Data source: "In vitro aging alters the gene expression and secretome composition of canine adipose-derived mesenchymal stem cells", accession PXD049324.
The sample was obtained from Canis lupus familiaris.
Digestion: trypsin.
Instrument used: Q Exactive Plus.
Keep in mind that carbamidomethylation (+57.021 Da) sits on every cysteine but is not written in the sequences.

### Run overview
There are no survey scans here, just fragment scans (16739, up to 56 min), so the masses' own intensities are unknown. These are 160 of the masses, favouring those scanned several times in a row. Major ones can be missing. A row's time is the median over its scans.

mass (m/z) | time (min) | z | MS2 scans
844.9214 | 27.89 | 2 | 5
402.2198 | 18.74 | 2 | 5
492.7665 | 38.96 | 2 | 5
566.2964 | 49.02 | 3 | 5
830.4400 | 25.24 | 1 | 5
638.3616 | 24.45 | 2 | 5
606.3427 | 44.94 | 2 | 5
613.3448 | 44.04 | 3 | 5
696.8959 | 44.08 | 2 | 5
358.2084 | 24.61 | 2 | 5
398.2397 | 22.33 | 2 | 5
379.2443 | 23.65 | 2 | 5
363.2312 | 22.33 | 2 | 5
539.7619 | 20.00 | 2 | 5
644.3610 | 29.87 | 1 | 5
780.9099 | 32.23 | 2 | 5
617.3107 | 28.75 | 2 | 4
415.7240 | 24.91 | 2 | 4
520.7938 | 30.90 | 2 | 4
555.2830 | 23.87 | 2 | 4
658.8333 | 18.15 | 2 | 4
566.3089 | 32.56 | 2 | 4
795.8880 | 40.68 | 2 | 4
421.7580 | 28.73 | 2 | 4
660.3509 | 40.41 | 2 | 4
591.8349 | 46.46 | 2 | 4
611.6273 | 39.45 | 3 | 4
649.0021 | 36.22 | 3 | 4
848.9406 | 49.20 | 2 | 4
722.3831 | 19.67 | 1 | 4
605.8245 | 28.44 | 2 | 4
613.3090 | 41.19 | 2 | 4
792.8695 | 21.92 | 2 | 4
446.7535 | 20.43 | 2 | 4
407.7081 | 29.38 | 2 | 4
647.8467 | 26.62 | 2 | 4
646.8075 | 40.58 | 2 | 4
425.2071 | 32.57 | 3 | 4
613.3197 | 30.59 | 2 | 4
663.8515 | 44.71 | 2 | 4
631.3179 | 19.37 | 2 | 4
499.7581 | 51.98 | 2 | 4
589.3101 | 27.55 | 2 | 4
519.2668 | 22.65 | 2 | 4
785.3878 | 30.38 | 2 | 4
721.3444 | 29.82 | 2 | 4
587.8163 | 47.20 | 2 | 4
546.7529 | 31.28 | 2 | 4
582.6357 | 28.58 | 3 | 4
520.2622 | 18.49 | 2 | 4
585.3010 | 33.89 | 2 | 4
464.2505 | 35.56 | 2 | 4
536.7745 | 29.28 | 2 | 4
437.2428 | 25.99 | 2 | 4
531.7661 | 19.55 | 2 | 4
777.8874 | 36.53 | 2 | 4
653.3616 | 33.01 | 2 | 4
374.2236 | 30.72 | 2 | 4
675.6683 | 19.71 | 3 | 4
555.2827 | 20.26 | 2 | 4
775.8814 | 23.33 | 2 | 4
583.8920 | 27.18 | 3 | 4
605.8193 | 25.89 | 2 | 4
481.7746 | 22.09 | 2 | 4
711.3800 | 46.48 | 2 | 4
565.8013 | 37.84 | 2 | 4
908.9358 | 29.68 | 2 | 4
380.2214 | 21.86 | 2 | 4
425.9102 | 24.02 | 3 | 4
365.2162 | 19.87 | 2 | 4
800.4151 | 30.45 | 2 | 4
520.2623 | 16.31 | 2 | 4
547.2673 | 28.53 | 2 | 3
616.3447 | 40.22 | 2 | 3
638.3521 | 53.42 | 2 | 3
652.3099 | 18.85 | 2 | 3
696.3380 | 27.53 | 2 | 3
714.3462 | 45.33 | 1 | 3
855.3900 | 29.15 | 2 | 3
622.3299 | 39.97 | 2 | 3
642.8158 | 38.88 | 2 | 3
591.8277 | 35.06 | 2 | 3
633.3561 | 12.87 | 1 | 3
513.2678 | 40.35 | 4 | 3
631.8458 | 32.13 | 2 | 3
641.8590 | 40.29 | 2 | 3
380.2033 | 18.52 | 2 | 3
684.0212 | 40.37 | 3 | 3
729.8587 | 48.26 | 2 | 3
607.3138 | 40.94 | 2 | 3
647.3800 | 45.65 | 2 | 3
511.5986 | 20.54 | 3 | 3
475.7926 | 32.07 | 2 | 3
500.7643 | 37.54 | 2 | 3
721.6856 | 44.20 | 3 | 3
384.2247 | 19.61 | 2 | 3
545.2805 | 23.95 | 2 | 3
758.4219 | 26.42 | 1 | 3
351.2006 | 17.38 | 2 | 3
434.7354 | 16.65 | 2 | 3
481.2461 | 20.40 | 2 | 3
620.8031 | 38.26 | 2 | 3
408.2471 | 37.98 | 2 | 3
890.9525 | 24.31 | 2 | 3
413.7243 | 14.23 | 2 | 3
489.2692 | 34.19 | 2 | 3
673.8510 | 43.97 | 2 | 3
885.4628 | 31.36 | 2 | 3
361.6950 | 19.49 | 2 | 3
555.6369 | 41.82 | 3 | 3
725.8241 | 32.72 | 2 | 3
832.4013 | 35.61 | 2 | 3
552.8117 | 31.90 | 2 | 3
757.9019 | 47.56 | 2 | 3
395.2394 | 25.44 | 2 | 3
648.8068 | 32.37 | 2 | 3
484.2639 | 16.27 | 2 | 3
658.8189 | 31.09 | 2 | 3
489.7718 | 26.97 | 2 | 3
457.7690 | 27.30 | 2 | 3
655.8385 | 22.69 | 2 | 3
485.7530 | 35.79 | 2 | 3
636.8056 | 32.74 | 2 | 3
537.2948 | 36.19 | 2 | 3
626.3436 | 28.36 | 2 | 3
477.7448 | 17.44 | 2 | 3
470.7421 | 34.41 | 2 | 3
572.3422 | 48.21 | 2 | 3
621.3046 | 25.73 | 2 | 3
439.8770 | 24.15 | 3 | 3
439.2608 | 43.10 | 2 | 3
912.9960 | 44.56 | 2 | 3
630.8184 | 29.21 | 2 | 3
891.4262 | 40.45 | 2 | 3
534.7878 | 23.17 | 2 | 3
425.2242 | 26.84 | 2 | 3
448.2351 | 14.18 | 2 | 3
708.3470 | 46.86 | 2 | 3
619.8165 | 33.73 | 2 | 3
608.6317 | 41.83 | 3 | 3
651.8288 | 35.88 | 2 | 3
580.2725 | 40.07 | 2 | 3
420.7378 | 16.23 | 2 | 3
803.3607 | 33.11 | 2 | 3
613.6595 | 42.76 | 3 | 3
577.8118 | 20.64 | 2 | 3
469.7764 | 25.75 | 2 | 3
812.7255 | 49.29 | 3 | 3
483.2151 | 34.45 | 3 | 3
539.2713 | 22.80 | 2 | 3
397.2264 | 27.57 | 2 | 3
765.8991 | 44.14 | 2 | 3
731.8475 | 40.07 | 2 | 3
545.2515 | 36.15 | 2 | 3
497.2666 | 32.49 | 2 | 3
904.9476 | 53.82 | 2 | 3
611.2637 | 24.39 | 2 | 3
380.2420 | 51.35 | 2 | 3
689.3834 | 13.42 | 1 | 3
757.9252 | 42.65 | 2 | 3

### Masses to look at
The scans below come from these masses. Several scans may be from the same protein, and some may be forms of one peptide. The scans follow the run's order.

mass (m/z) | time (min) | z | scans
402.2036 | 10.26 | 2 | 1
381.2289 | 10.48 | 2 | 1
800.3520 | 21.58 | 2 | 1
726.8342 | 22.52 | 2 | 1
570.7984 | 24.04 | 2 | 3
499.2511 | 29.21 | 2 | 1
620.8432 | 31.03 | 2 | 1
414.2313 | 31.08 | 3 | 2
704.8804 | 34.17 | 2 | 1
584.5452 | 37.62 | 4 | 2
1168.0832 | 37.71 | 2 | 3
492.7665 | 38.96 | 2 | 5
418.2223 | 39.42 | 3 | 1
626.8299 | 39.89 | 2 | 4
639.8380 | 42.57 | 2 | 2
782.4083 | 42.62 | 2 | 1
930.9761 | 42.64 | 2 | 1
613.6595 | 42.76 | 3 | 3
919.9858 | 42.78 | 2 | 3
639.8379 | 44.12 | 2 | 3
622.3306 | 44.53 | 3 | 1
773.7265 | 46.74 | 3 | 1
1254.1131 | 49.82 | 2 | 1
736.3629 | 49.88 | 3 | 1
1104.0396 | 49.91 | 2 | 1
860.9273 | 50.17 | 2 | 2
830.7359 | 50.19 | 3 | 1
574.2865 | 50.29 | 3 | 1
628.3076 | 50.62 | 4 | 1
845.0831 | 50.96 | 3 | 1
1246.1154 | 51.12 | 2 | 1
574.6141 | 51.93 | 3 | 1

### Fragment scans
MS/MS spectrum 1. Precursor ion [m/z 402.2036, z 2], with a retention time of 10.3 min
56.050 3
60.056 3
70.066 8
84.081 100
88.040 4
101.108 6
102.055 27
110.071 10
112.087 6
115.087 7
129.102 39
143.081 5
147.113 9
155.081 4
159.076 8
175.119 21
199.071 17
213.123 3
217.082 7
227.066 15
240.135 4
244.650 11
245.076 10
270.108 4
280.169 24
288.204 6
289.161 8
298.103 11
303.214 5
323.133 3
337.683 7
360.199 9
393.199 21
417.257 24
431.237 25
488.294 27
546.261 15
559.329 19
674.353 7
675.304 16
Peak assignments: y1 147.113, y2 303.214, y3 417.257, y4 488.294, y4++ 244.650, y5 559.329, y5++ 280.169, y6 674.353, y6++ 337.683, b2 245.076, y1-H2O 129.102, b2-H2O 227.066, b3-H2O 298.103, a1 102.055, a2 217.082, p-H2O++ 393.199, internal-AA-CO 115.087, internal-AA 143.081, imm(K-NH3) 84.081, imm(D) 88.040, imm(K) 101.108, imm(R-NH3) 112.087
Call: EDAANRK (0.99)
Protein: Gelsolin (GSN, A0A8I3P0N3)

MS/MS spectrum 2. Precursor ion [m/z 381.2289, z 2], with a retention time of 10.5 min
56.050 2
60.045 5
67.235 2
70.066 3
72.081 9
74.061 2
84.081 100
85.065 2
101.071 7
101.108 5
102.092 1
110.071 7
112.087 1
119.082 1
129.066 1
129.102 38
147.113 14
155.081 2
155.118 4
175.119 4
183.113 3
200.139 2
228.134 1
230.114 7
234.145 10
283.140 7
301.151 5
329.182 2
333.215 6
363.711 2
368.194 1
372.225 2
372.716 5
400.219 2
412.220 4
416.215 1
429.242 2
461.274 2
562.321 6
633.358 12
Peak assignments: y1 147.113, y2 234.145, y3 333.215, y4 461.274, y5 562.321, y6 633.358, b2 200.139, b4 429.242, y1-H2O 129.102, b2-NH3 183.113, b4-NH3 412.220, a1 101.108, p-H2O++ 372.225, p-NH3++ 372.716, internal-ATQ-H2O 283.140, internal-ATQ 301.151, internal-TQV 329.182, internal-ATQV 400.219, internal-TQVS 416.215, imm(S) 60.045, imm(V) 72.081, imm(T) 74.061, imm(K-NH3) 84.081, imm(Q) 101.071
Call: KATQVSK (0.99)
Protein: Gelsolin (GSN, A0A8I3P0N3)

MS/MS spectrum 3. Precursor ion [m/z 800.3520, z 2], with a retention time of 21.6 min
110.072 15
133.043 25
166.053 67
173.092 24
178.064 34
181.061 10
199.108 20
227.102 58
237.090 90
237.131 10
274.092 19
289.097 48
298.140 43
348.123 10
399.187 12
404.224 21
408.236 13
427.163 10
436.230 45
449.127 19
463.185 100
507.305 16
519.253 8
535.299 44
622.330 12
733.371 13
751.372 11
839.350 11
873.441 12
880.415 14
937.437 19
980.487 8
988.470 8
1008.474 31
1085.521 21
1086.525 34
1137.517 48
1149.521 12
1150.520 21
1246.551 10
Peak assignments: y1 166.053, y2 237.090, y4 463.185, b4 436.230, b5 535.299, b6 622.330, b7 751.372, b8 880.415, b9 937.437, b10 1008.474, b11 1137.517, y2-CH4SO 173.092, y3-H2O 348.123, y4-CH4SO 399.187, a4 408.236, a5 507.305, internal-EP-CO 199.108, internal-EP 227.102, internal-AEP 298.140, imm(H) 110.072
Call: AQVHVSEEGAEPEAM[Oxidation] (0.99)
Protein: Gelsolin (GSN, A0A8I3P0N3)

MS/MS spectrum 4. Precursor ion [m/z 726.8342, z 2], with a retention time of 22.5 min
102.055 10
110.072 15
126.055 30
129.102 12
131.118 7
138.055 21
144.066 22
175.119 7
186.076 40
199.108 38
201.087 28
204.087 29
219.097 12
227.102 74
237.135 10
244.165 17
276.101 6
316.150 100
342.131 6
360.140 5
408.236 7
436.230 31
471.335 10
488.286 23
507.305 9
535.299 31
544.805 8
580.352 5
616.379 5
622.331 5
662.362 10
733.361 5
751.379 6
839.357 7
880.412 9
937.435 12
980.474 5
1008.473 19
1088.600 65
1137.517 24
Compared with scan 3, the neutral mass is about 147.04 Da lighter. Recurring here: scan 3's b4, b5, b6, b7, b8, b9, b10 and b11. Moved by the same mass: scan 3's y4 to 316.150 (y3 here).
Peak assignments: y2 219.097, y3 316.150, b4 436.230, b5 535.299, b6 622.331, b7 751.379, b8 880.412, b9 937.435, b10 1008.473, b11 1137.517, y2-H2O 201.087, b7-H2O 733.361, a4 408.236, a5 507.305, a10 980.474, imm(E) 102.055, imm(H) 110.072
Call: AQVHVSEEGAEPEA (0.99)
Protein: Gelsolin (GSN, A0A8I3P0N3)

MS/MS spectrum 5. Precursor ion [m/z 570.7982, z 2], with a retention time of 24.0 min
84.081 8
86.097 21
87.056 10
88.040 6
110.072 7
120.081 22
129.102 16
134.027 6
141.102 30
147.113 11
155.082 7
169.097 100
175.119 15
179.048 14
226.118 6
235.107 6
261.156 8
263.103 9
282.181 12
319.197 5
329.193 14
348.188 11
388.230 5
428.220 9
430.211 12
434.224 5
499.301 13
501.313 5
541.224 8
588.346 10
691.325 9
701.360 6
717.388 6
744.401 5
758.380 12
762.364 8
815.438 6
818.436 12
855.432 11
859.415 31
Peak assignments: y1 147.113, y3 319.197, y4 434.224, y7 691.325, y8 762.364, y9 859.415, y9++ 430.211, b2 169.097, b3 282.181, y1-H2O 129.102, a2 141.102, internal-PAG 226.118, internal-PAGAED 541.224, imm(K-NH3) 84.081, imm(L/I) 86.097, imm(D) 88.040
Call: PALPAGAEDTAK (0.99)
Protein: Gelsolin (GSN, A0A8I3P0N3)

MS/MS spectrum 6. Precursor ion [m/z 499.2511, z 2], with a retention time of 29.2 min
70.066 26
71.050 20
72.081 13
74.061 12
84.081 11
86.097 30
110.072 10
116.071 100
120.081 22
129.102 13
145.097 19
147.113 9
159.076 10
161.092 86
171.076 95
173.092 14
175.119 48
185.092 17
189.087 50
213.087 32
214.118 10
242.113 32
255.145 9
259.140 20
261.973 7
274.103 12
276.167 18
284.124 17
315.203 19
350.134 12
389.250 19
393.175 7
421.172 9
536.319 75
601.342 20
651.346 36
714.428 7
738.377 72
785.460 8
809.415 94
Peak assignments: y1 175.119, y2 276.167, y3 389.250, y4 536.319, y5 651.346, y6 738.377, y7 809.415, b2 189.087, y2-NH3 259.140, b2-H2O 171.076, b3-H2O 242.113, a2 161.092, internal-TA-CO 145.097, internal-AS 159.076, internal-TA 173.092, internal-ASD 274.103, internal-SDF 350.134, internal-ASDF 421.172, imm(T) 74.061, imm(L/I) 86.097, imm(F) 120.081
Call: STASDFITR (0.99)
Protein: Gelsolin (GSN, A0A8I3P0N3)

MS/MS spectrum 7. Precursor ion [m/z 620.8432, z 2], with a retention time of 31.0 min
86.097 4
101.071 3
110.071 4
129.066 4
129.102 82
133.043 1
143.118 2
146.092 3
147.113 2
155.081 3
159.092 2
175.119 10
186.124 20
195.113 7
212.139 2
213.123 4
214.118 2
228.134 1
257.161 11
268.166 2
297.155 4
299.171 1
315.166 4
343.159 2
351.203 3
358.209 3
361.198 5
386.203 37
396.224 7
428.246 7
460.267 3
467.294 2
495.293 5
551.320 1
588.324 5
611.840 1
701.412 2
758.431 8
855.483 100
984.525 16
Peak assignments: y1 175.119, y2 361.198, y3 460.267, y4 588.324, y5 701.412, y6 758.431, y7 855.483, y7++ 428.246, y8 984.525, b2 129.066, b3 257.161, b4 386.203, a2 101.071, a4 358.209, p-H2O++ 611.840, internal-PG 155.081, internal-GK 186.124, internal-QV 228.134, internal-PGL 268.166, internal-GKE-H2O 297.155, internal-GLQ 299.171, internal-GKE 315.166, internal-PGLQ 396.224, internal-PGLQV 495.293, imm(L/I) 86.097, imm(W) 159.092
Call: AGKEPGLQVWR (0.99)
Protein: Gelsolin (GSN, A0A8I3P0N3)

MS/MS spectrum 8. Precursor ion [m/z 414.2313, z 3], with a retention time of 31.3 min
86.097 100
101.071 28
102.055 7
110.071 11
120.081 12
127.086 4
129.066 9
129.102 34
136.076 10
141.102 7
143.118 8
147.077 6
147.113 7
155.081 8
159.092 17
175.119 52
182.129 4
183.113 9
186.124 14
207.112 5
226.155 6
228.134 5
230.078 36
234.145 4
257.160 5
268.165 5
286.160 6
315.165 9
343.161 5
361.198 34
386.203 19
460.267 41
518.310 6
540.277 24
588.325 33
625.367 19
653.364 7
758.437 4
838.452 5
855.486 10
Same neutral mass as scan 7, at another charge and at about the same time. The peaks in common include scan 7's b3, b4, y1, y2, y3, y4, y6 and y7.
Peak assignments: y1 175.119, y2 361.198, y3 460.267, y4 588.325, y6 758.437, y7 855.486, b2 129.066, b3 257.160, b4 386.203, b6 540.277, b7 653.364, y7-NH3 838.452, b3-H2O++ 120.081, a2 101.071, a7 625.367, internal-PG-CO 127.086, internal-PG 155.081, internal-GK 186.124, internal-QV 228.134, internal-PGL 268.165, internal-GKE 315.165, imm(L/I) 86.097, imm(E) 102.055, imm(W) 159.092
Call: AGKEPGLQVWR (0.99)
Protein: Gelsolin (GSN, A0A8I3P0N3)

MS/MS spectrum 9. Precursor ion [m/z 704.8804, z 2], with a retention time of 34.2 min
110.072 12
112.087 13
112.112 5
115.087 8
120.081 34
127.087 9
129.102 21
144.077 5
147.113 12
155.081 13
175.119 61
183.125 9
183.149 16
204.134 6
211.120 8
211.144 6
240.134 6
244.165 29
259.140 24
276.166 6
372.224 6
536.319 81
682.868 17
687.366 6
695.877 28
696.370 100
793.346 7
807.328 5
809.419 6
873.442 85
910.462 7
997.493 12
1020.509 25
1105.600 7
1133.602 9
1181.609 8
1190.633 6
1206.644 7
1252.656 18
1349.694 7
Relative to scan 6, the neutral mass is about 411.26 Da heavier. Shared peaks include scan 6's y1, y2, y4 and y7.
Peak assignments: y1 175.119, y2 276.166, y4 536.319, y7 809.419, y8 910.462, y9 997.493, y11 1181.609, y12 1252.656, b9 873.442, b10 1020.509, b11 1133.602, y2-NH3 259.140, y3-NH3 372.224, b2-NH3 211.120, a11 1105.600, p-H2O++ 695.877, p-NH3++ 696.370, imm(R-NH3) 112.087, imm(F) 120.081
Call: RAALSTASDFITR (0.99)
Protein: Gelsolin (GSN, A0A8I3P0N3)

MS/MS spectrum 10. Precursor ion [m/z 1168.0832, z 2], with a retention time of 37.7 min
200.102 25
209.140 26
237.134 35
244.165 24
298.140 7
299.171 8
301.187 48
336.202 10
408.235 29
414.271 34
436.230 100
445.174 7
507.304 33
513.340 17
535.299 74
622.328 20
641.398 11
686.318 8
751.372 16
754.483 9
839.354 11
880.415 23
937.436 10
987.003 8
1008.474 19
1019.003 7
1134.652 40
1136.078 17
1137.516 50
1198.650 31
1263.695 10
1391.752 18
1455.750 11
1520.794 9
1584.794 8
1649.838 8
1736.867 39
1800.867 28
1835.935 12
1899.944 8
Compared with scan 3, this peptide measures about 735.46 Da heavier. Recurring here: scan 3's b4, b5, b6, b7, b8, b9, b10 and b11. Shifted by that mass: that scan's y4 to 1198.650 (y11 here).
Peak assignments: y2 244.165, y3 301.187, y4 414.271, y5 513.340, y6 641.398, y7 754.483, y11 1198.650, y14 1455.750, y15 1584.794, y17 1800.867, y18 1899.944, y19++ 1019.003, b2 200.102, b3 299.171, b4 436.230, b5 535.299, b6 622.328, b7 751.372, b8 880.415, b9 937.436, b10 1008.474, b11 1137.516, y11-CH4SO 1134.652, y12-CH4SO 1263.695, y14-CH4SO 1391.752, y15-CH4SO 1520.794, y16-CH4SO 1649.838, y17-CH4SO 1736.867, y18-CH4SO 1835.935, y19-CH4SO++ 987.003, a4 408.235, a5 507.304, p-CH4SO++ 1136.078, internal-VH-CO 209.140, internal-VH 237.134, internal-AEP 298.140, internal-VHV 336.202, internal-PEAM[Oxidation] 445.174, internal-PEAM[Oxidation]LQ 686.318
Call: AQVHVSEEGAEPEAM[Oxidation]LQVLGPK (0.95); alternatively AQVHVSEEGAEP[Oxidation]EAMLQVLGPK (0.05)
The peaks do not settle the modification site.
Protein: Gelsolin (GSN, A0A8I3P0N3)

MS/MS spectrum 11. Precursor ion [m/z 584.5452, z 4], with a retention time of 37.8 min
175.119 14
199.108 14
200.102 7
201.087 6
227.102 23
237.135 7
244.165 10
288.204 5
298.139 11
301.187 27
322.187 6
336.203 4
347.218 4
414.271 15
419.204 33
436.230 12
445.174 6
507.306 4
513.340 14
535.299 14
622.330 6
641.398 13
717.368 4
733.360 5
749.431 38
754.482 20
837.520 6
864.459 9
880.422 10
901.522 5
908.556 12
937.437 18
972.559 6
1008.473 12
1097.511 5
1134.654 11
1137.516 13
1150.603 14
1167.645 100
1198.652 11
The same neutral mass as scan 10, in a different charge state and at about the same time. Recurring here: that scan's b11, y2, y3, y4, y5, y6, y7 and y11.
Peak assignments: y2 244.165, y3 301.187, y4 414.271, y5 513.340, y6 641.398, y7 754.482, y8 901.522, y9 972.559, y11 1198.652, b2 200.102, b4 436.230, b5 535.299, b6 622.330, b8 880.422, b9 937.437, b10 1008.473, b11 1137.516, y8-CH4SO 837.520, y9-CH4SO 908.556, y11-CH4SO 1134.654, b4-NH3 419.204, b7-H2O 733.360, a5 507.306, internal-EP-CO 199.108, internal-AE 201.087, internal-EP 227.102, internal-VH 237.135, internal-AEP 298.139, internal-VHV 336.203, internal-PEAM[Oxidation] 445.174
Call: AQVHVSEEGAEPEAM[Oxidation]LQVLGPK (0.99)
Protein: Gelsolin (GSN, A0A8I3P0N3)

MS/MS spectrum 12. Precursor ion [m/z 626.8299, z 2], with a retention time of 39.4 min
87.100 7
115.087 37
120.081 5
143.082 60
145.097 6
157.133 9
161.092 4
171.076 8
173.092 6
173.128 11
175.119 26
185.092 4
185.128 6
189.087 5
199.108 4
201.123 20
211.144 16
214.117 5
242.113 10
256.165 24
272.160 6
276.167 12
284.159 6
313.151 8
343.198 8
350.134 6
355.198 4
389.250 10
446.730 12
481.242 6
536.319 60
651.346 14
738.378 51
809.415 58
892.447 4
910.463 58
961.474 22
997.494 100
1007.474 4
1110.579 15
Against scan 9, this peptide measures about 156.10 Da lighter. Recurring here: scan 9's y1, y2, y4, y7, y8 and y9.
Peak assignments: y1 175.119, y2 276.167, y3 389.250, y4 536.319, y5 651.346, y6 738.378, y7 809.415, y8 910.463, y9 997.494, y10 1110.579, b2 143.082, b3 256.165, b4 343.198, y8-H2O 892.447, y8-H2O++ 446.730, a2 115.087, internal-TA-CO 145.097, internal-AL-CO 157.133, internal-ST-CO 161.092, internal-ST-H2O 171.076, internal-TA 173.092, internal-LS-CO 173.128, internal-AL 185.128, internal-ST 189.087, internal-LS 201.123, internal-ALS 272.160, internal-SDF 350.134, imm(F) 120.081
Call: AALSTASDFITR (0.99)
Protein: Gelsolin (GSN, A0A8I3P0N3)

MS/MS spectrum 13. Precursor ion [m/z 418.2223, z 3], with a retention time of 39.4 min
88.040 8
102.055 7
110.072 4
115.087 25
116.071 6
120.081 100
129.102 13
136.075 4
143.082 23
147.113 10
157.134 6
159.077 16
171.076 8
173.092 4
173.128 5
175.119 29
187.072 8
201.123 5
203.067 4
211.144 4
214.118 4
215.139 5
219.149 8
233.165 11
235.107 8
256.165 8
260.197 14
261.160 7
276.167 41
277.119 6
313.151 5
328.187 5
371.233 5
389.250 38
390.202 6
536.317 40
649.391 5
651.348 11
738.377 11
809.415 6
The same neutral mass as scan 12, at another charge and at about the same time. The peaks in common include that scan's b3, y1, y2, y3, y4, y5, y6 and y7.
Peak assignments: y1 175.119, y2 276.167, y3 389.250, y4 536.317, y5 651.348, y6 738.377, y7 809.415, b2 143.082, b3 256.165, a2 115.087, internal-AS 159.077, internal-TA 173.092, internal-LS-CO 173.128, internal-LS 201.123, internal-SD 203.067, internal-IT 215.139, internal-FI-CO 233.165, internal-FI 261.160, imm(D) 88.040, imm(F) 120.081
Call: AALSTASDFITR (0.99)
Protein: Gelsolin (GSN, A0A8I3P0N3)

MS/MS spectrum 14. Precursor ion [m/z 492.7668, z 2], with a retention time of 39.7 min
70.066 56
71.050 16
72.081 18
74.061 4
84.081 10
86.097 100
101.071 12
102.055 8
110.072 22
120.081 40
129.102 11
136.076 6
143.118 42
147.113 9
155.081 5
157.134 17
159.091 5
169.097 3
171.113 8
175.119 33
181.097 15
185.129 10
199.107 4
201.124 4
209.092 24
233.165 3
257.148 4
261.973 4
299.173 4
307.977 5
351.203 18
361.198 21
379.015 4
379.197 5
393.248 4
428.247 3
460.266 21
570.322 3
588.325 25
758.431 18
Relative to scan 7, this peptide measures about 256.15 Da lighter. The peaks in common include that scan's y1, y2, y3, y4, y6 and y7++.
Peak assignments: y1 175.119, y2 361.198, y3 460.266, y4 588.325, y6 758.431, y7++ 428.247, b2-H2O 209.092, b4-H2O 379.197, a1 102.055, a2 199.107, internal-GL-CO 143.118, internal-PG 155.081, internal-GL 171.113, internal-GLQ 299.173, imm(P) 70.066, imm(V) 72.081, imm(L/I) 86.097, imm(Q) 101.071, imm(W) 159.091
Call: EPGLQVWR (0.99)
Protein: Gelsolin (GSN, A0A8I3P0N3)

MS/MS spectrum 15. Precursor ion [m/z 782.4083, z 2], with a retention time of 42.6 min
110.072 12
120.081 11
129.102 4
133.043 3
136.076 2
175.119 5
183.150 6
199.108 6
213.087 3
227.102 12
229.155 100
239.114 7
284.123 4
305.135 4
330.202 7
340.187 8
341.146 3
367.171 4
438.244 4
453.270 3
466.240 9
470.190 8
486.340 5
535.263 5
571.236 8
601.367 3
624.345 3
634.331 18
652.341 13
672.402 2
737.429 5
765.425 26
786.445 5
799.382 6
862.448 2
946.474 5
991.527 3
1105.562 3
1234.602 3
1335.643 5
Peak assignments: y2 229.155, y3 330.202, y8 799.382, b2 239.114, b3 367.171, b4 466.240, b6 652.341, b7 765.425, b9 991.527, b11 1105.562, b12 1234.602, b13 1335.643, b5-H2O 535.263, b6-H2O 634.331, a4 438.244, a6 624.345, a7 737.429, internal-TP 199.108, internal-PE 227.102, internal-PEG 284.123, internal-LPE 340.187, internal-PEGG 341.146, internal-PEGGE 470.190, internal-PEGGET 571.236, imm(H) 110.072
Call: HTQVSVLPEGGETPL (0.90)
Protein: Gelsolin (GSN, A0A8I3P0N3)

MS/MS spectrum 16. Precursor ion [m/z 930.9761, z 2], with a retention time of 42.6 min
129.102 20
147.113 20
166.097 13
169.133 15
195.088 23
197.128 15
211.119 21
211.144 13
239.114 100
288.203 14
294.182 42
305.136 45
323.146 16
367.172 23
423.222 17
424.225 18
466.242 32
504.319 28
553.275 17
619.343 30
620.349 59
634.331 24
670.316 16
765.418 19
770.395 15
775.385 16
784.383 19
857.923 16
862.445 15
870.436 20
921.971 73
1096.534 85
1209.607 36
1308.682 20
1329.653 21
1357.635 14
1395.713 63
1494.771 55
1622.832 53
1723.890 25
Compared with scan 15, the neutral mass is about 297.14 Da heavier. Recurring here: scan 15's b2, b3, b4 and b7. Shifted by that mass: scan 15's y8 to 1096.534 (y10 here).
Peak assignments: y1 147.113, y2 294.182, y4 504.319, y8 870.436, y10 1096.534, y11 1209.607, y12 1308.682, y13 1395.713, y14 1494.771, y15 1622.832, y16 1723.890, y16++ 862.445, b2 239.114, b3 367.172, b4 466.242, b5 553.275, b7 765.418, b13 1357.635, b15++ 784.383, b16++ 857.923, y1-H2O 129.102, b6-H2O 634.331, b8-NH3++ 423.222, b13-H2O++ 670.316, b15-H2O++ 775.385, a2 211.119, p-H2O++ 921.971, internal-LP 211.144
Call: HTQVSVLPEGGETPLFK + a sodium ion in place of a proton (+21.982 Da) (site open) (0.90)
Protein: Gelsolin (GSN, A0A8I3P0N3)

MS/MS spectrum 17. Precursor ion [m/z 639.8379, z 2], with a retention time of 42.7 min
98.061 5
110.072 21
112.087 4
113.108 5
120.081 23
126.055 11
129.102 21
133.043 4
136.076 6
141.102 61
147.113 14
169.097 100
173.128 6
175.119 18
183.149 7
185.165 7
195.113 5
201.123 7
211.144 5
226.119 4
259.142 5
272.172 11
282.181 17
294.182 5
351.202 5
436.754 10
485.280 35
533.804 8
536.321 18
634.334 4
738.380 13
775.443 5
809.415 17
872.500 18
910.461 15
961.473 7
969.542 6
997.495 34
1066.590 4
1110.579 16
Relative to scan 12, the neutral mass is about 26.02 Da heavier. Recurring here: that scan's y1, y4, y6, y7, y8, y9 and y10. Moved by the same mass: scan 12's b2 to 169.097, b3 to 282.181.
Peak assignments: y1 175.119, y4 536.321, y6 738.380, y7 809.415, y8 910.461, y9 997.495, y10 1110.579, b1 98.061, b2 169.097, b3 282.181, y2-NH3 259.142, b4-H2O 351.202, a2 141.102, internal-LS-CO 173.128, internal-LS 201.123, imm(R-NH3) 112.087, imm(F) 120.081
Call: [Delta:H(2)C(2)]-AALSTASDFITR (0.85)
Protein: Gelsolin (GSN, A0A8I3P0N3)

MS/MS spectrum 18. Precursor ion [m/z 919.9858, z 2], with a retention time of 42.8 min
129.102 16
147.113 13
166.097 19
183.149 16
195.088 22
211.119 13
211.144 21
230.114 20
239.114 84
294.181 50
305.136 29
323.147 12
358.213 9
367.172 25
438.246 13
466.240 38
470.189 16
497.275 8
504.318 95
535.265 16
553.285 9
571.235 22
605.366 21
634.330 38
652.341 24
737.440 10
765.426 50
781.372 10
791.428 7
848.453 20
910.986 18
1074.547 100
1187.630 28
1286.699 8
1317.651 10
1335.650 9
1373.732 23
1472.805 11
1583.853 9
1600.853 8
Relative to scan 16, this peptide measures about 21.98 Da lighter. The peaks in common include that scan's b2, b3, b4, b7, y1, y2 and y4. Moved by the same mass: that scan's b13 to 1335.650, y8 to 848.453, y10 to 1074.547, y11 to 1187.630, y12 to 1286.699.
Peak assignments: y1 147.113, y2 294.181, y4 504.318, y5 605.366, y7 791.428, y8 848.453, y10 1074.547, y11 1187.630, y12 1286.699, y13 1373.732, y14 1472.805, y15 1600.853, b2 239.114, b3 367.172, b4 466.240, b6 652.341, b7 765.426, b11++ 553.285, b13 1335.650, y1-H2O 129.102, b5-H2O 535.265, b6-H2O 634.330, b13-H2O 1317.651, a2 211.119, a4 438.246, p-H2O++ 910.986, internal-LP-CO 183.149, internal-LP 211.144, internal-TQ 230.114, internal-PLF 358.213, internal-PEGGE 470.189, internal-PEGGET 571.235
Call: HTQVSVLPEGGETPLFK (0.99)
Protein: Gelsolin (GSN, A0A8I3P0N3)

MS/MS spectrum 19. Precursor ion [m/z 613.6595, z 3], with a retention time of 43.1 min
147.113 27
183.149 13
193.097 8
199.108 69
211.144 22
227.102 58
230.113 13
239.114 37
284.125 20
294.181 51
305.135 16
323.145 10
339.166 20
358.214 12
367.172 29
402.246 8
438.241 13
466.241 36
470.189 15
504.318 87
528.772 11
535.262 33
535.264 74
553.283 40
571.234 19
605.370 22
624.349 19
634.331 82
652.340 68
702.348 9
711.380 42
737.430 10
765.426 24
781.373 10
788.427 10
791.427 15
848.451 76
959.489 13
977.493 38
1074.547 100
The same neutral mass as scan 18, at another charge and at about the same time. Shared peaks include scan 18's b7, y1, y2, y4, y5, y7, y8 and y10.
Peak assignments: y1 147.113, y2 294.181, y4 504.318, y5 605.370, y7 791.427, y8 848.451, y9 977.493, y10 1074.547, b2 239.114, b3 367.172, b4 466.241, b6 652.340, b7 765.426, y9-H2O 959.489, y10-H2O++ 528.772, b5-H2O 535.262, b6-H2O 634.331, a6 624.349, a7 737.430, internal-LP-CO 183.149, internal-TP 199.108, internal-LP 211.144, internal-PE 227.102, internal-TQ 230.113, internal-PEG 284.125, internal-PLF 358.214, internal-PEGGE 470.189, internal-PEGGET 571.234
Call: HTQVSVLPEGGETPLFK (0.99)
Protein: Gelsolin (GSN, A0A8I3P0N3)

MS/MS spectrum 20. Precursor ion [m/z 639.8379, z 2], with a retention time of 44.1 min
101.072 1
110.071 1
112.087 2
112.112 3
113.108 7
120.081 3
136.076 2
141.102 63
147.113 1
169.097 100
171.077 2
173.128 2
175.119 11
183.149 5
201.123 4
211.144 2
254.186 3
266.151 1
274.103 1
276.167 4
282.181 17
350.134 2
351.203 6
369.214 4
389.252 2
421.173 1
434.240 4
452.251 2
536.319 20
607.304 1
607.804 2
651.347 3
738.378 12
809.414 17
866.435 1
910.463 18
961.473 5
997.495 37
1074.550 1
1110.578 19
Same precursor as scan 17. Shared peaks include that scan's b3, y1, y4, y6, y7, y8, y9 and y10.
Peak assignments: y1 175.119, y2 276.167, y3 389.252, y4 536.319, y5 651.347, y6 738.378, y7 809.414, y8 910.463, y9 997.495, y10 1110.578, b2 169.097, b3 282.181, b4 369.214, b4-H2O 351.203, b5-H2O 452.251, a2 141.102, a3 254.186, internal-LS-CO 173.128, internal-LS 201.123, internal-ASD 274.103, internal-SDF 350.134, internal-ASDF 421.173, imm(R-NH3) 112.087, imm(F) 120.081
Call: [Delta:H(2)C(2)]-AALSTASDFITR (0.85)
Protein: Gelsolin (GSN, A0A8I3P0N3)

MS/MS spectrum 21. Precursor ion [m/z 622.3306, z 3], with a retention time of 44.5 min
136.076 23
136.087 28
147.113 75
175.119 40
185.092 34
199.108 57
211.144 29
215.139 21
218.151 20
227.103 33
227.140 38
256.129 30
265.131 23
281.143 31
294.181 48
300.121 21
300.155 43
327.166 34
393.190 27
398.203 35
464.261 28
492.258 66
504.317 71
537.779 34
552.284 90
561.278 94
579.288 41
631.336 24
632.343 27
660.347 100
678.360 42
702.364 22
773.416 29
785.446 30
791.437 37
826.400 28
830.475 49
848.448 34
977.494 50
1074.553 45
Compared with scan 18, the neutral mass is about 26.01 Da heavier. Recurring here: that scan's y1, y2, y4 and y8. Shifted by that mass: scan 18's b2 to 265.131, b3 to 393.190, b4 to 492.258, b6 to 678.360, b7 to 791.437.
Peak assignments: y1 147.113, y2 294.181, y4 504.317, y8 848.448, y9 977.494, b2 265.131, b3 393.190, b4 492.258, b5 579.288, b6 678.360, b7 791.437, b10 1074.553, b10++ 537.779, b5-H2O 561.278, b5-H2O++ 281.143, b6-H2O 660.347, b7-H2O 773.416, a1 136.087, a4 464.261, internal-TP 199.108, internal-LP 211.144, internal-PE 227.103
Call: [Delta:H(2)C(2)]-HTQVSVLPEGGETPLFK (0.85)
Protein: Gelsolin (GSN, A0A8I3P0N3)

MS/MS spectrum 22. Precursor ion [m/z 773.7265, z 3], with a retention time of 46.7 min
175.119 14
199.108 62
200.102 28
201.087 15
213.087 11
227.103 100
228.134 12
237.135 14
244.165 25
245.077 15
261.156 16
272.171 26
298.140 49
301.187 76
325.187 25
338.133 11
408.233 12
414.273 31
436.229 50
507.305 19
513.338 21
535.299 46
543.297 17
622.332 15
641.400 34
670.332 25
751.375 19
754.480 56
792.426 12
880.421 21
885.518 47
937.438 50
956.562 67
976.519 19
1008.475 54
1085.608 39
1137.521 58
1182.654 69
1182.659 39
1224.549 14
Against scan 11, the neutral mass is about 15.99 Da lighter. Shared peaks include that scan's b10, b11, y2, y3, y4, y5, y6 and y7. Shifted by that mass: that scan's y8 to 885.518, y9 to 956.562, y11 to 1182.654.
Peak assignments: y2 244.165, y3 301.187, y4 414.273, y5 513.338, y6 641.400, y7 754.480, y8 885.518, y9 956.562, y10 1085.608, y10++ 543.297, y11 1182.654, b2 200.102, b4 436.229, b5 535.299, b6 622.332, b7 751.375, b8 880.421, b9 937.438, b10 1008.475, b11 1137.521, a4 408.233, a5 507.305, internal-EP-CO 199.108, internal-AE 201.087, internal-EP 227.103, internal-QV 228.134, internal-VH 237.135, internal-AEP 298.140
Call: AQVHVSEEGAEPEAMLQVLGPK (0.99)
Protein: Gelsolin (GSN, A0A8I3P0N3)

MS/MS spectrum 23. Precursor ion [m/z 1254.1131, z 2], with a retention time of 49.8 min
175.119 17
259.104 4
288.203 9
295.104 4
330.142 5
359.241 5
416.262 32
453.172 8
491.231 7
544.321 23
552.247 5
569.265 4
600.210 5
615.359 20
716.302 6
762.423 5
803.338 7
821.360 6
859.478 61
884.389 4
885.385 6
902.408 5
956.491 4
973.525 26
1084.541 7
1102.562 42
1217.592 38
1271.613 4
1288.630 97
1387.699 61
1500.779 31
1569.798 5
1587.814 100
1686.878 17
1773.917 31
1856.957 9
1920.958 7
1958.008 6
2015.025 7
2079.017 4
Peak assignments: y1 175.119, y2 288.203, y3 359.241, y4 416.262, y5 544.321, y6 615.359, y7 762.423, y8 859.478, y9 973.525, y10 1102.562, y11 1217.592, y12 1288.630, y13 1387.699, y14 1500.779, y15 1587.814, y16 1686.878, y17 1773.917, y18 1920.958, y20 2079.017, y9-NH3 956.491, y12-NH3 1271.613, y15-H2O 1569.798, y18-CH4SO 1856.957, y19-CH4SO 1958.008, y20-CH4SO 2015.025, b7-H2O 569.265, b8-H2O 716.302, b9-H2O 803.338, b10-H2O 902.408, internal-SNG 259.104, internal-SNGA 330.142
Call: VSNGAGTM[Oxidation]SVSLVADENPFAQGALR (0.99)
Protein: Gelsolin (GSN, A0A8I3P0N3)

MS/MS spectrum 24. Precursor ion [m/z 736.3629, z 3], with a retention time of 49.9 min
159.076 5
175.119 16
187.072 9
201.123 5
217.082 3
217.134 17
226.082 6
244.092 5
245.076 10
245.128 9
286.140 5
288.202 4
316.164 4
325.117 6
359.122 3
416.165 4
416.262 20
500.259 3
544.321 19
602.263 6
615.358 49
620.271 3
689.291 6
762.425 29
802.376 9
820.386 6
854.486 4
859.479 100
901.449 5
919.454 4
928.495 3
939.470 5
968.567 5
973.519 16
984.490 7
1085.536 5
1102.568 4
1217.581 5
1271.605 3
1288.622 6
Against scan 23, the neutral mass is about 300.14 Da lighter. Recurring here: scan 23's y5, y6, y7, y8, y9, y10, y11 and y12.
Peak assignments: y1 175.119, y2 288.202, y4 416.262, y5 544.321, y6 615.358, y7 762.425, y8 859.479, y9 973.519, y10 1102.568, y11 1217.581, y12 1288.622, b7 620.271, b9 820.386, b10 919.454, y10-NH3 1085.536, y12-NH3 1271.605, b5-H2O 416.165, b7-H2O 602.263, b8-H2O 689.291, b9-H2O 802.376, b10-H2O 901.449, internal-GT 159.076, internal-AD 187.072, internal-SL 201.123, internal-DE-CO 217.082, internal-PF-CO 217.134, internal-EN-H2O 226.082, internal-EN 244.092, internal-DE 245.076, internal-PF 245.128, internal-VAD 286.140, internal-PFA 316.164, internal-DEN 359.122
Call: GAGTM[Oxidation]SVSLVADENPFAQGALR (0.99)
Protein: Gelsolin (GSN, A0A8I3P0N3)

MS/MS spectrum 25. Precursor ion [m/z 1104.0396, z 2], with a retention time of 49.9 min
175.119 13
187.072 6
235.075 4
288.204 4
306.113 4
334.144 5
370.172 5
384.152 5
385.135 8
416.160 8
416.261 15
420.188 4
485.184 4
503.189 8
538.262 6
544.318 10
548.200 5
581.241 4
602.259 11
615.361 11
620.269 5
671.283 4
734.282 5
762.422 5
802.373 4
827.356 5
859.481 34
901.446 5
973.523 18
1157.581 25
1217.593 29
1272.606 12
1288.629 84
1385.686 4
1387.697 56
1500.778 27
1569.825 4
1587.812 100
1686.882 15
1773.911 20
Same neutral mass as scan 24, at another charge and at about the same time. Shared peaks include that scan's y4, y5, y6, y7, y8, y9, y11 and y12.
Peak assignments: y1 175.119, y2 288.204, y4 416.261, y5 544.318, y6 615.361, y7 762.422, y8 859.481, y9 973.523, y11 1217.593, y12 1288.629, y13 1387.697, y14 1500.778, y15 1587.812, y16 1686.882, y17 1773.911, b7 620.269, b5-CH4SO 370.172, b5-H2O 416.160, b6-H2O 503.189, b7-H2O 602.259, b9-H2O 802.373, b10-H2O 901.446, internal-AD 187.072, internal-M[Oxidation]S 235.075, internal-GTM[Oxidation] 306.113, internal-M[Oxidation]SV 334.144
Call: GAGTM[Oxidation]SVSLVADENPFAQGALR (0.99)
Protein: Gelsolin (GSN, A0A8I3P0N3)

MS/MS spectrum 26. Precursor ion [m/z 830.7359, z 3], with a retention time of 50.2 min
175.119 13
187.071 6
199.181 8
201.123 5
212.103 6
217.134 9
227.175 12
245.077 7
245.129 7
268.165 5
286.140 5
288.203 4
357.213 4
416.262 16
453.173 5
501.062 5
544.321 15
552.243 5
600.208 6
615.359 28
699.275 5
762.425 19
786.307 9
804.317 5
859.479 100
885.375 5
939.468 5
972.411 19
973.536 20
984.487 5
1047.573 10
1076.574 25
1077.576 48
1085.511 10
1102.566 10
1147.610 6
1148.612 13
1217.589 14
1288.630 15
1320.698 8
Relative to scan 23, the neutral mass is about 17.03 Da lighter. Shared peaks include that scan's y4, y5, y6, y7, y8, y10, y11 and y12.
Peak assignments: y1 175.119, y2 288.203, y4 416.262, y5 544.321, y6 615.359, y7 762.425, y8 859.479, y10 1102.566, y11 1217.589, y12 1288.630, b9 804.317, b7-H2O 552.243, b8-H2O 699.275, b9-H2O 786.307, b10-H2O 885.375, b11-H2O 972.411, internal-AD 187.071, internal-SL 201.123, internal-NP 212.103, internal-PF-CO 217.134, internal-DE 245.077, internal-PF 245.129, internal-VAD 286.140
Call: VSN[Ammonia-loss]GAGTM[Oxidation]SVSLVADENPFAQGALR (0.65)
Protein: Gelsolin (GSN, A0A8I3P0N3), if the peptide is right

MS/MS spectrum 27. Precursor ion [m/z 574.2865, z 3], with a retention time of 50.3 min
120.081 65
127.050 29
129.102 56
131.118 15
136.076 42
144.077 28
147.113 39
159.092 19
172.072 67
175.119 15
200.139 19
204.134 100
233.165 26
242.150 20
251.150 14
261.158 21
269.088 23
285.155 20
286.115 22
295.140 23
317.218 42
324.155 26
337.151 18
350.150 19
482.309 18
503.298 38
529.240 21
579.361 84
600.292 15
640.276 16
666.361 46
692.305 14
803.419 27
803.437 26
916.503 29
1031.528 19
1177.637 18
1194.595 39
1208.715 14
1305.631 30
Peak assignments: y1 147.113, y2 204.134, y3 317.218, y4 503.298, y5 666.361, y6 803.419, y7 916.503, y8 1031.528, y9 1194.595, b2 172.072, b3 286.115, y1-H2O 129.102, y10-NH3 1305.631, b3-NH3 269.088, a2 144.077, internal-LQ 242.150, internal-LH 251.150, internal-GNL 285.155, internal-YW 350.150, internal-YDLH 529.240, internal-LHYW 600.292, imm(Y) 136.076, imm(W) 159.092
Call: NGNLQYDLHYWLGK (0.99)
Protein: Gelsolin (GSN, A0A8I3P0N3)

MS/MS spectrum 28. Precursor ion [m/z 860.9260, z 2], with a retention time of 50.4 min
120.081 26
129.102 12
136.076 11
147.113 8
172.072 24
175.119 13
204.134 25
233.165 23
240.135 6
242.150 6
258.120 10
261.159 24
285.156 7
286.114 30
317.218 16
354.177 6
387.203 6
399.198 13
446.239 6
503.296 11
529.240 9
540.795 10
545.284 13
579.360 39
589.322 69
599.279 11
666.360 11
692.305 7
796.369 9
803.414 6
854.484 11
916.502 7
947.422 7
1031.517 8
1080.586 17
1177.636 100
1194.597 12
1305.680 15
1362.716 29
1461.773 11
The same neutral mass as scan 27, at another charge and at about the same time. The peaks in common include that scan's y1, y2, y3, y4, y5, y6, y7 and y9.
Peak assignments: y1 147.113, y2 204.134, y3 317.218, y4 503.296, y5 666.360, y6 803.414, y7 916.502, y9 1194.597, b2 172.072, b3 286.114, b4 399.198, y1-H2O 129.102, a3 258.120, internal-GNL 285.156, internal-YDLH 529.240, imm(Y) 136.076
Call: NGNLQYDLHYWLGK (0.99)
Protein: Gelsolin (GSN, A0A8I3P0N3)
Another precursor seems to contribute: LFVGGAPPEFQPPPLR, charge 2, m/z 861.47; its peaks: y1 175.119, b2 261.159, y5 579.360, y7 854.484, y9 1080.586, y10 1177.636, y13 1362.716

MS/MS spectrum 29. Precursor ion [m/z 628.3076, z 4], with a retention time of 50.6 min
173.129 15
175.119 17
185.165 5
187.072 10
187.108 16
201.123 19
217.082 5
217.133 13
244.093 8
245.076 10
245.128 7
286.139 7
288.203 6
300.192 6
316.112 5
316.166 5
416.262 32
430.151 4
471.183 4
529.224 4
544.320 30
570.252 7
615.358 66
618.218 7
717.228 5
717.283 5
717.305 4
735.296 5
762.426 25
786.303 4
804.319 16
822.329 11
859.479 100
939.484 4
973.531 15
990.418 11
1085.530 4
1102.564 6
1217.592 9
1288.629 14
Peak assignments: y1 175.119, y2 288.203, y4 416.262, y5 544.320, y6 615.358, y7 762.426, y8 859.479, y10 1102.564, y11 1217.592, y12 1288.629, b2 187.108, b8 735.296, b9 822.329, y10-NH3 1085.530, b7-H2O 570.252, b8-H2O 717.283, b9-H2O 804.319, b11-H2O 990.418, internal-SL-CO 173.129, internal-AD 187.072, internal-SL 201.123, internal-DE-CO 217.082, internal-PF-CO 217.133, internal-EN 244.093, internal-DE 245.076, internal-PF 245.128, internal-VAD 286.139, internal-VSL 300.192, internal-ADE 316.112, internal-PFA 316.166
Call: VSN[Deamidated]GAGTM[Oxidation]SVSLVADENPFAQGALR as its M+2 isotope (0.90)
Protein: Gelsolin (GSN, A0A8I3P0N3)

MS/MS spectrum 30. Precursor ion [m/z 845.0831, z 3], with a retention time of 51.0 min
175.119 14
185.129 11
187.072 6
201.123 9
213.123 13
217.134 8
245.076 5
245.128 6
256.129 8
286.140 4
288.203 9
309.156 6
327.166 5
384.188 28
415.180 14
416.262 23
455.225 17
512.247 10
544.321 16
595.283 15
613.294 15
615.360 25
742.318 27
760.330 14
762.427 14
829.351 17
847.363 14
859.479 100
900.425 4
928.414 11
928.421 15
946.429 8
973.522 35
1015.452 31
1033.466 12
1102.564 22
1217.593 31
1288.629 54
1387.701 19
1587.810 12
Against scan 23, this peptide measures about 26.02 Da heavier. Shared peaks include that scan's y7, y8, y9, y10, y11, y12, y13 and y15.
Peak assignments: y1 175.119, y2 288.203, y4 416.262, y5 544.321, y6 615.360, y7 762.427, y8 859.479, y9 973.522, y10 1102.564, y11 1217.593, y12 1288.629, y13 1387.701, y15 1587.810, b2 213.123, b3 327.166, b4 384.188, b5 455.225, b6 512.247, b7 613.294, b8 760.330, b9 847.363, b10 946.429, b11 1033.466, b3-H2O 309.156, b7-H2O 595.283, b8-H2O 742.318, b9-H2O 829.351, b10-H2O 928.421, b11-H2O 1015.452, a2 185.129, internal-AD 187.072, internal-SL 201.123, internal-PF-CO 217.134, internal-DE 245.076, internal-PF 245.128, internal-VAD 286.140, internal-VADE 415.180
Call: [Delta:H(2)C(2)]-VSNGAGTM[Oxidation]SVSLVADENPFAQGALR (0.90)
Protein: Gelsolin (GSN, A0A8I3P0N3)

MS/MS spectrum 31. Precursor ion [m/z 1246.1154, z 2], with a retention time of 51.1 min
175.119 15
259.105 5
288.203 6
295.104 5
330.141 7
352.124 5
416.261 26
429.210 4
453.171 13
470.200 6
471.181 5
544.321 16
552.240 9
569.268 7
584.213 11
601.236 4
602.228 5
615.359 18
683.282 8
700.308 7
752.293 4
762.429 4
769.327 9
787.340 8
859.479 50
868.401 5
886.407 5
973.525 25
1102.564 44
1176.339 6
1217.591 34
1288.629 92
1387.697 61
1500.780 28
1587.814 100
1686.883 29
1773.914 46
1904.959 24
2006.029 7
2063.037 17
Compared with scan 23, this peptide measures about 16.00 Da lighter. Shared peaks include that scan's y10, y11, y12, y13, y14, y15, y16 and y17. Moved by the same mass: scan 23's y18 to 1904.959, y20 to 2063.037.
Peak assignments: y1 175.119, y2 288.203, y4 416.261, y5 544.321, y6 615.359, y7 762.429, y8 859.479, y9 973.525, y10 1102.564, y11 1217.591, y12 1288.629, y13 1387.697, y14 1500.780, y15 1587.814, y16 1686.883, y17 1773.914, y18 1904.959, y20 2063.037, b5 429.210, b7-H2O 569.268, b8-H2O 700.308, b9-H2O 787.340, b10-H2O 886.407, internal-SNG 259.105, internal-SNGA 330.141
Call: VSNGAGTMSVSLVADENPFAQGALR (0.99)
Protein: Gelsolin (GSN, A0A8I3P0N3)

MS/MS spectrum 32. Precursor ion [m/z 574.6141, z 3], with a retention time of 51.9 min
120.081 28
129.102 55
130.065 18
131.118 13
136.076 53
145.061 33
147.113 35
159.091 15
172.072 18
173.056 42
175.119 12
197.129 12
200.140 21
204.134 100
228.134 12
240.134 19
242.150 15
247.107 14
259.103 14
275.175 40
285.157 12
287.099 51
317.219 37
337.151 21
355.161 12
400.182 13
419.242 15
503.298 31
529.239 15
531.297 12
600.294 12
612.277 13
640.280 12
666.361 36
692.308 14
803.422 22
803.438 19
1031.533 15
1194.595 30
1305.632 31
Against scan 27, this peptide measures about 0.98 Da heavier. Recurring here: scan 27's y1, y2, y3, y4, y5, y6, y8 and y9. Shifted by that mass: scan 27's b2 to 173.056, b3 to 287.099.
Peak assignments: y1 147.113, y2 204.134, y3 317.219, y4 503.298, y5 666.361, y6 803.422, y8 1031.533, y9 1194.595, b2 173.056, b3 287.099, b4 400.182, y1-H2O 129.102, y10-NH3 1305.632, a2 145.061, a3 259.103, internal-GN 172.072, internal-NL-CO 200.140, internal-NL 228.134, internal-LQ 242.150, internal-GNL 285.157, internal-YDLH 529.239, internal-LHYW 600.294, imm(Y) 136.076, imm(W) 159.091
Call: N[Deamidated]GNLQYDLHYWLGK (0.85); alternatively NGN[Deamidated]LQYDLHYWLGK (0.10)
The peaks do not settle the modification site.
Protein: Gelsolin (GSN, A0A8I3P0N3)

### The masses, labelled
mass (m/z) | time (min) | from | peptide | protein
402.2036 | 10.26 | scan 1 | EDAANRK | GSN
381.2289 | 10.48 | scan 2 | KATQVSK | GSN
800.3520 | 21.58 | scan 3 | AQVHVSEEGAEPEAM[Oxidation] | GSN
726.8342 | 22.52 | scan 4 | AQVHVSEEGAEPEA | GSN
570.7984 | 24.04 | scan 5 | PALPAGAEDTAK | GSN
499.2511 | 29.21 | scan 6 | STASDFITR | GSN
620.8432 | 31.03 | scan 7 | AGKEPGLQVWR | GSN
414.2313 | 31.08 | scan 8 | AGKEPGLQVWR | GSN
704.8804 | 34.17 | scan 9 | RAALSTASDFITR | GSN
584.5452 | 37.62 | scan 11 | AQVHVSEEGAEPEAM[Oxidation]LQVLGPK | GSN
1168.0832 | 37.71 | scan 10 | AQVHVSEEGAEPEAM[Oxidation]LQVLGPK (site uncertain) | GSN
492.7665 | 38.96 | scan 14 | EPGLQVWR | GSN
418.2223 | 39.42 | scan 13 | AALSTASDFITR | GSN
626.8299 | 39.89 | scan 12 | AALSTASDFITR | GSN
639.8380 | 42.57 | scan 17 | [Delta:H(2)C(2)]-AALSTASDFITR | GSN
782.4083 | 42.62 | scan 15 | HTQVSVLPEGGETPL | GSN
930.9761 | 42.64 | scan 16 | HTQVSVLPEGGETPLFK with a sodium ion in place of a proton (+21.982 Da) (unlocalised) | GSN
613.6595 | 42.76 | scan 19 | HTQVSVLPEGGETPLFK | GSN
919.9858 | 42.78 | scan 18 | HTQVSVLPEGGETPLFK | GSN
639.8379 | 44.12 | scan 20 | [Delta:H(2)C(2)]-AALSTASDFITR | GSN
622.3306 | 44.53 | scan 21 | [Delta:H(2)C(2)]-HTQVSVLPEGGETPLFK | GSN
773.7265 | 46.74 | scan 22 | AQVHVSEEGAEPEAMLQVLGPK | GSN
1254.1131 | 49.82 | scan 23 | VSNGAGTM[Oxidation]SVSLVADENPFAQGALR | GSN
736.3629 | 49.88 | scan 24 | GAGTM[Oxidation]SVSLVADENPFAQGALR | GSN
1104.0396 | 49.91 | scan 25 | GAGTM[Oxidation]SVSLVADENPFAQGALR | GSN
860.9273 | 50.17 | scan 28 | NGNLQYDLHYWLGK | GSN
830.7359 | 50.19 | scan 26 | VSN[Ammonia-loss]GAGTM[Oxidation]SVSLVADENPFAQGALR (uncertain) | GSN, if the peptide is right
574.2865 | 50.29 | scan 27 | NGNLQYDLHYWLGK | GSN
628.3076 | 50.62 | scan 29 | VSN[Deamidated]GAGTM[Oxidation]SVSLVADENPFAQGALR as its M+2 isotope | GSN
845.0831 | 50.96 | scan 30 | [Delta:H(2)C(2)]-VSNGAGTM[Oxidation]SVSLVADENPFAQGALR | GSN
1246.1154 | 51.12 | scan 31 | VSNGAGTMSVSLVADENPFAQGALR | GSN
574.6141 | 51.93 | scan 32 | N[Deamidated]GNLQYDLHYWLGK (site uncertain) | GSN

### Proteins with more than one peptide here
- Scans 1, 2, 3, 4, 5, 6, 7, 8, 9, 10, 11, 12, 13, 14, 15, 16, 17, 18, 19, 20, 21, 22, 23, 24, 25, 27, 28, 29, 30, 31 and 32: 16 peptides of Gelsolin (GSN, A0A8I3P0N3). These scans cover residues 151-161, 194-207, 328-334, 345-385, 392-416, 445-457 and 463-479 of its 871 residues. Scan 26 may belong here too.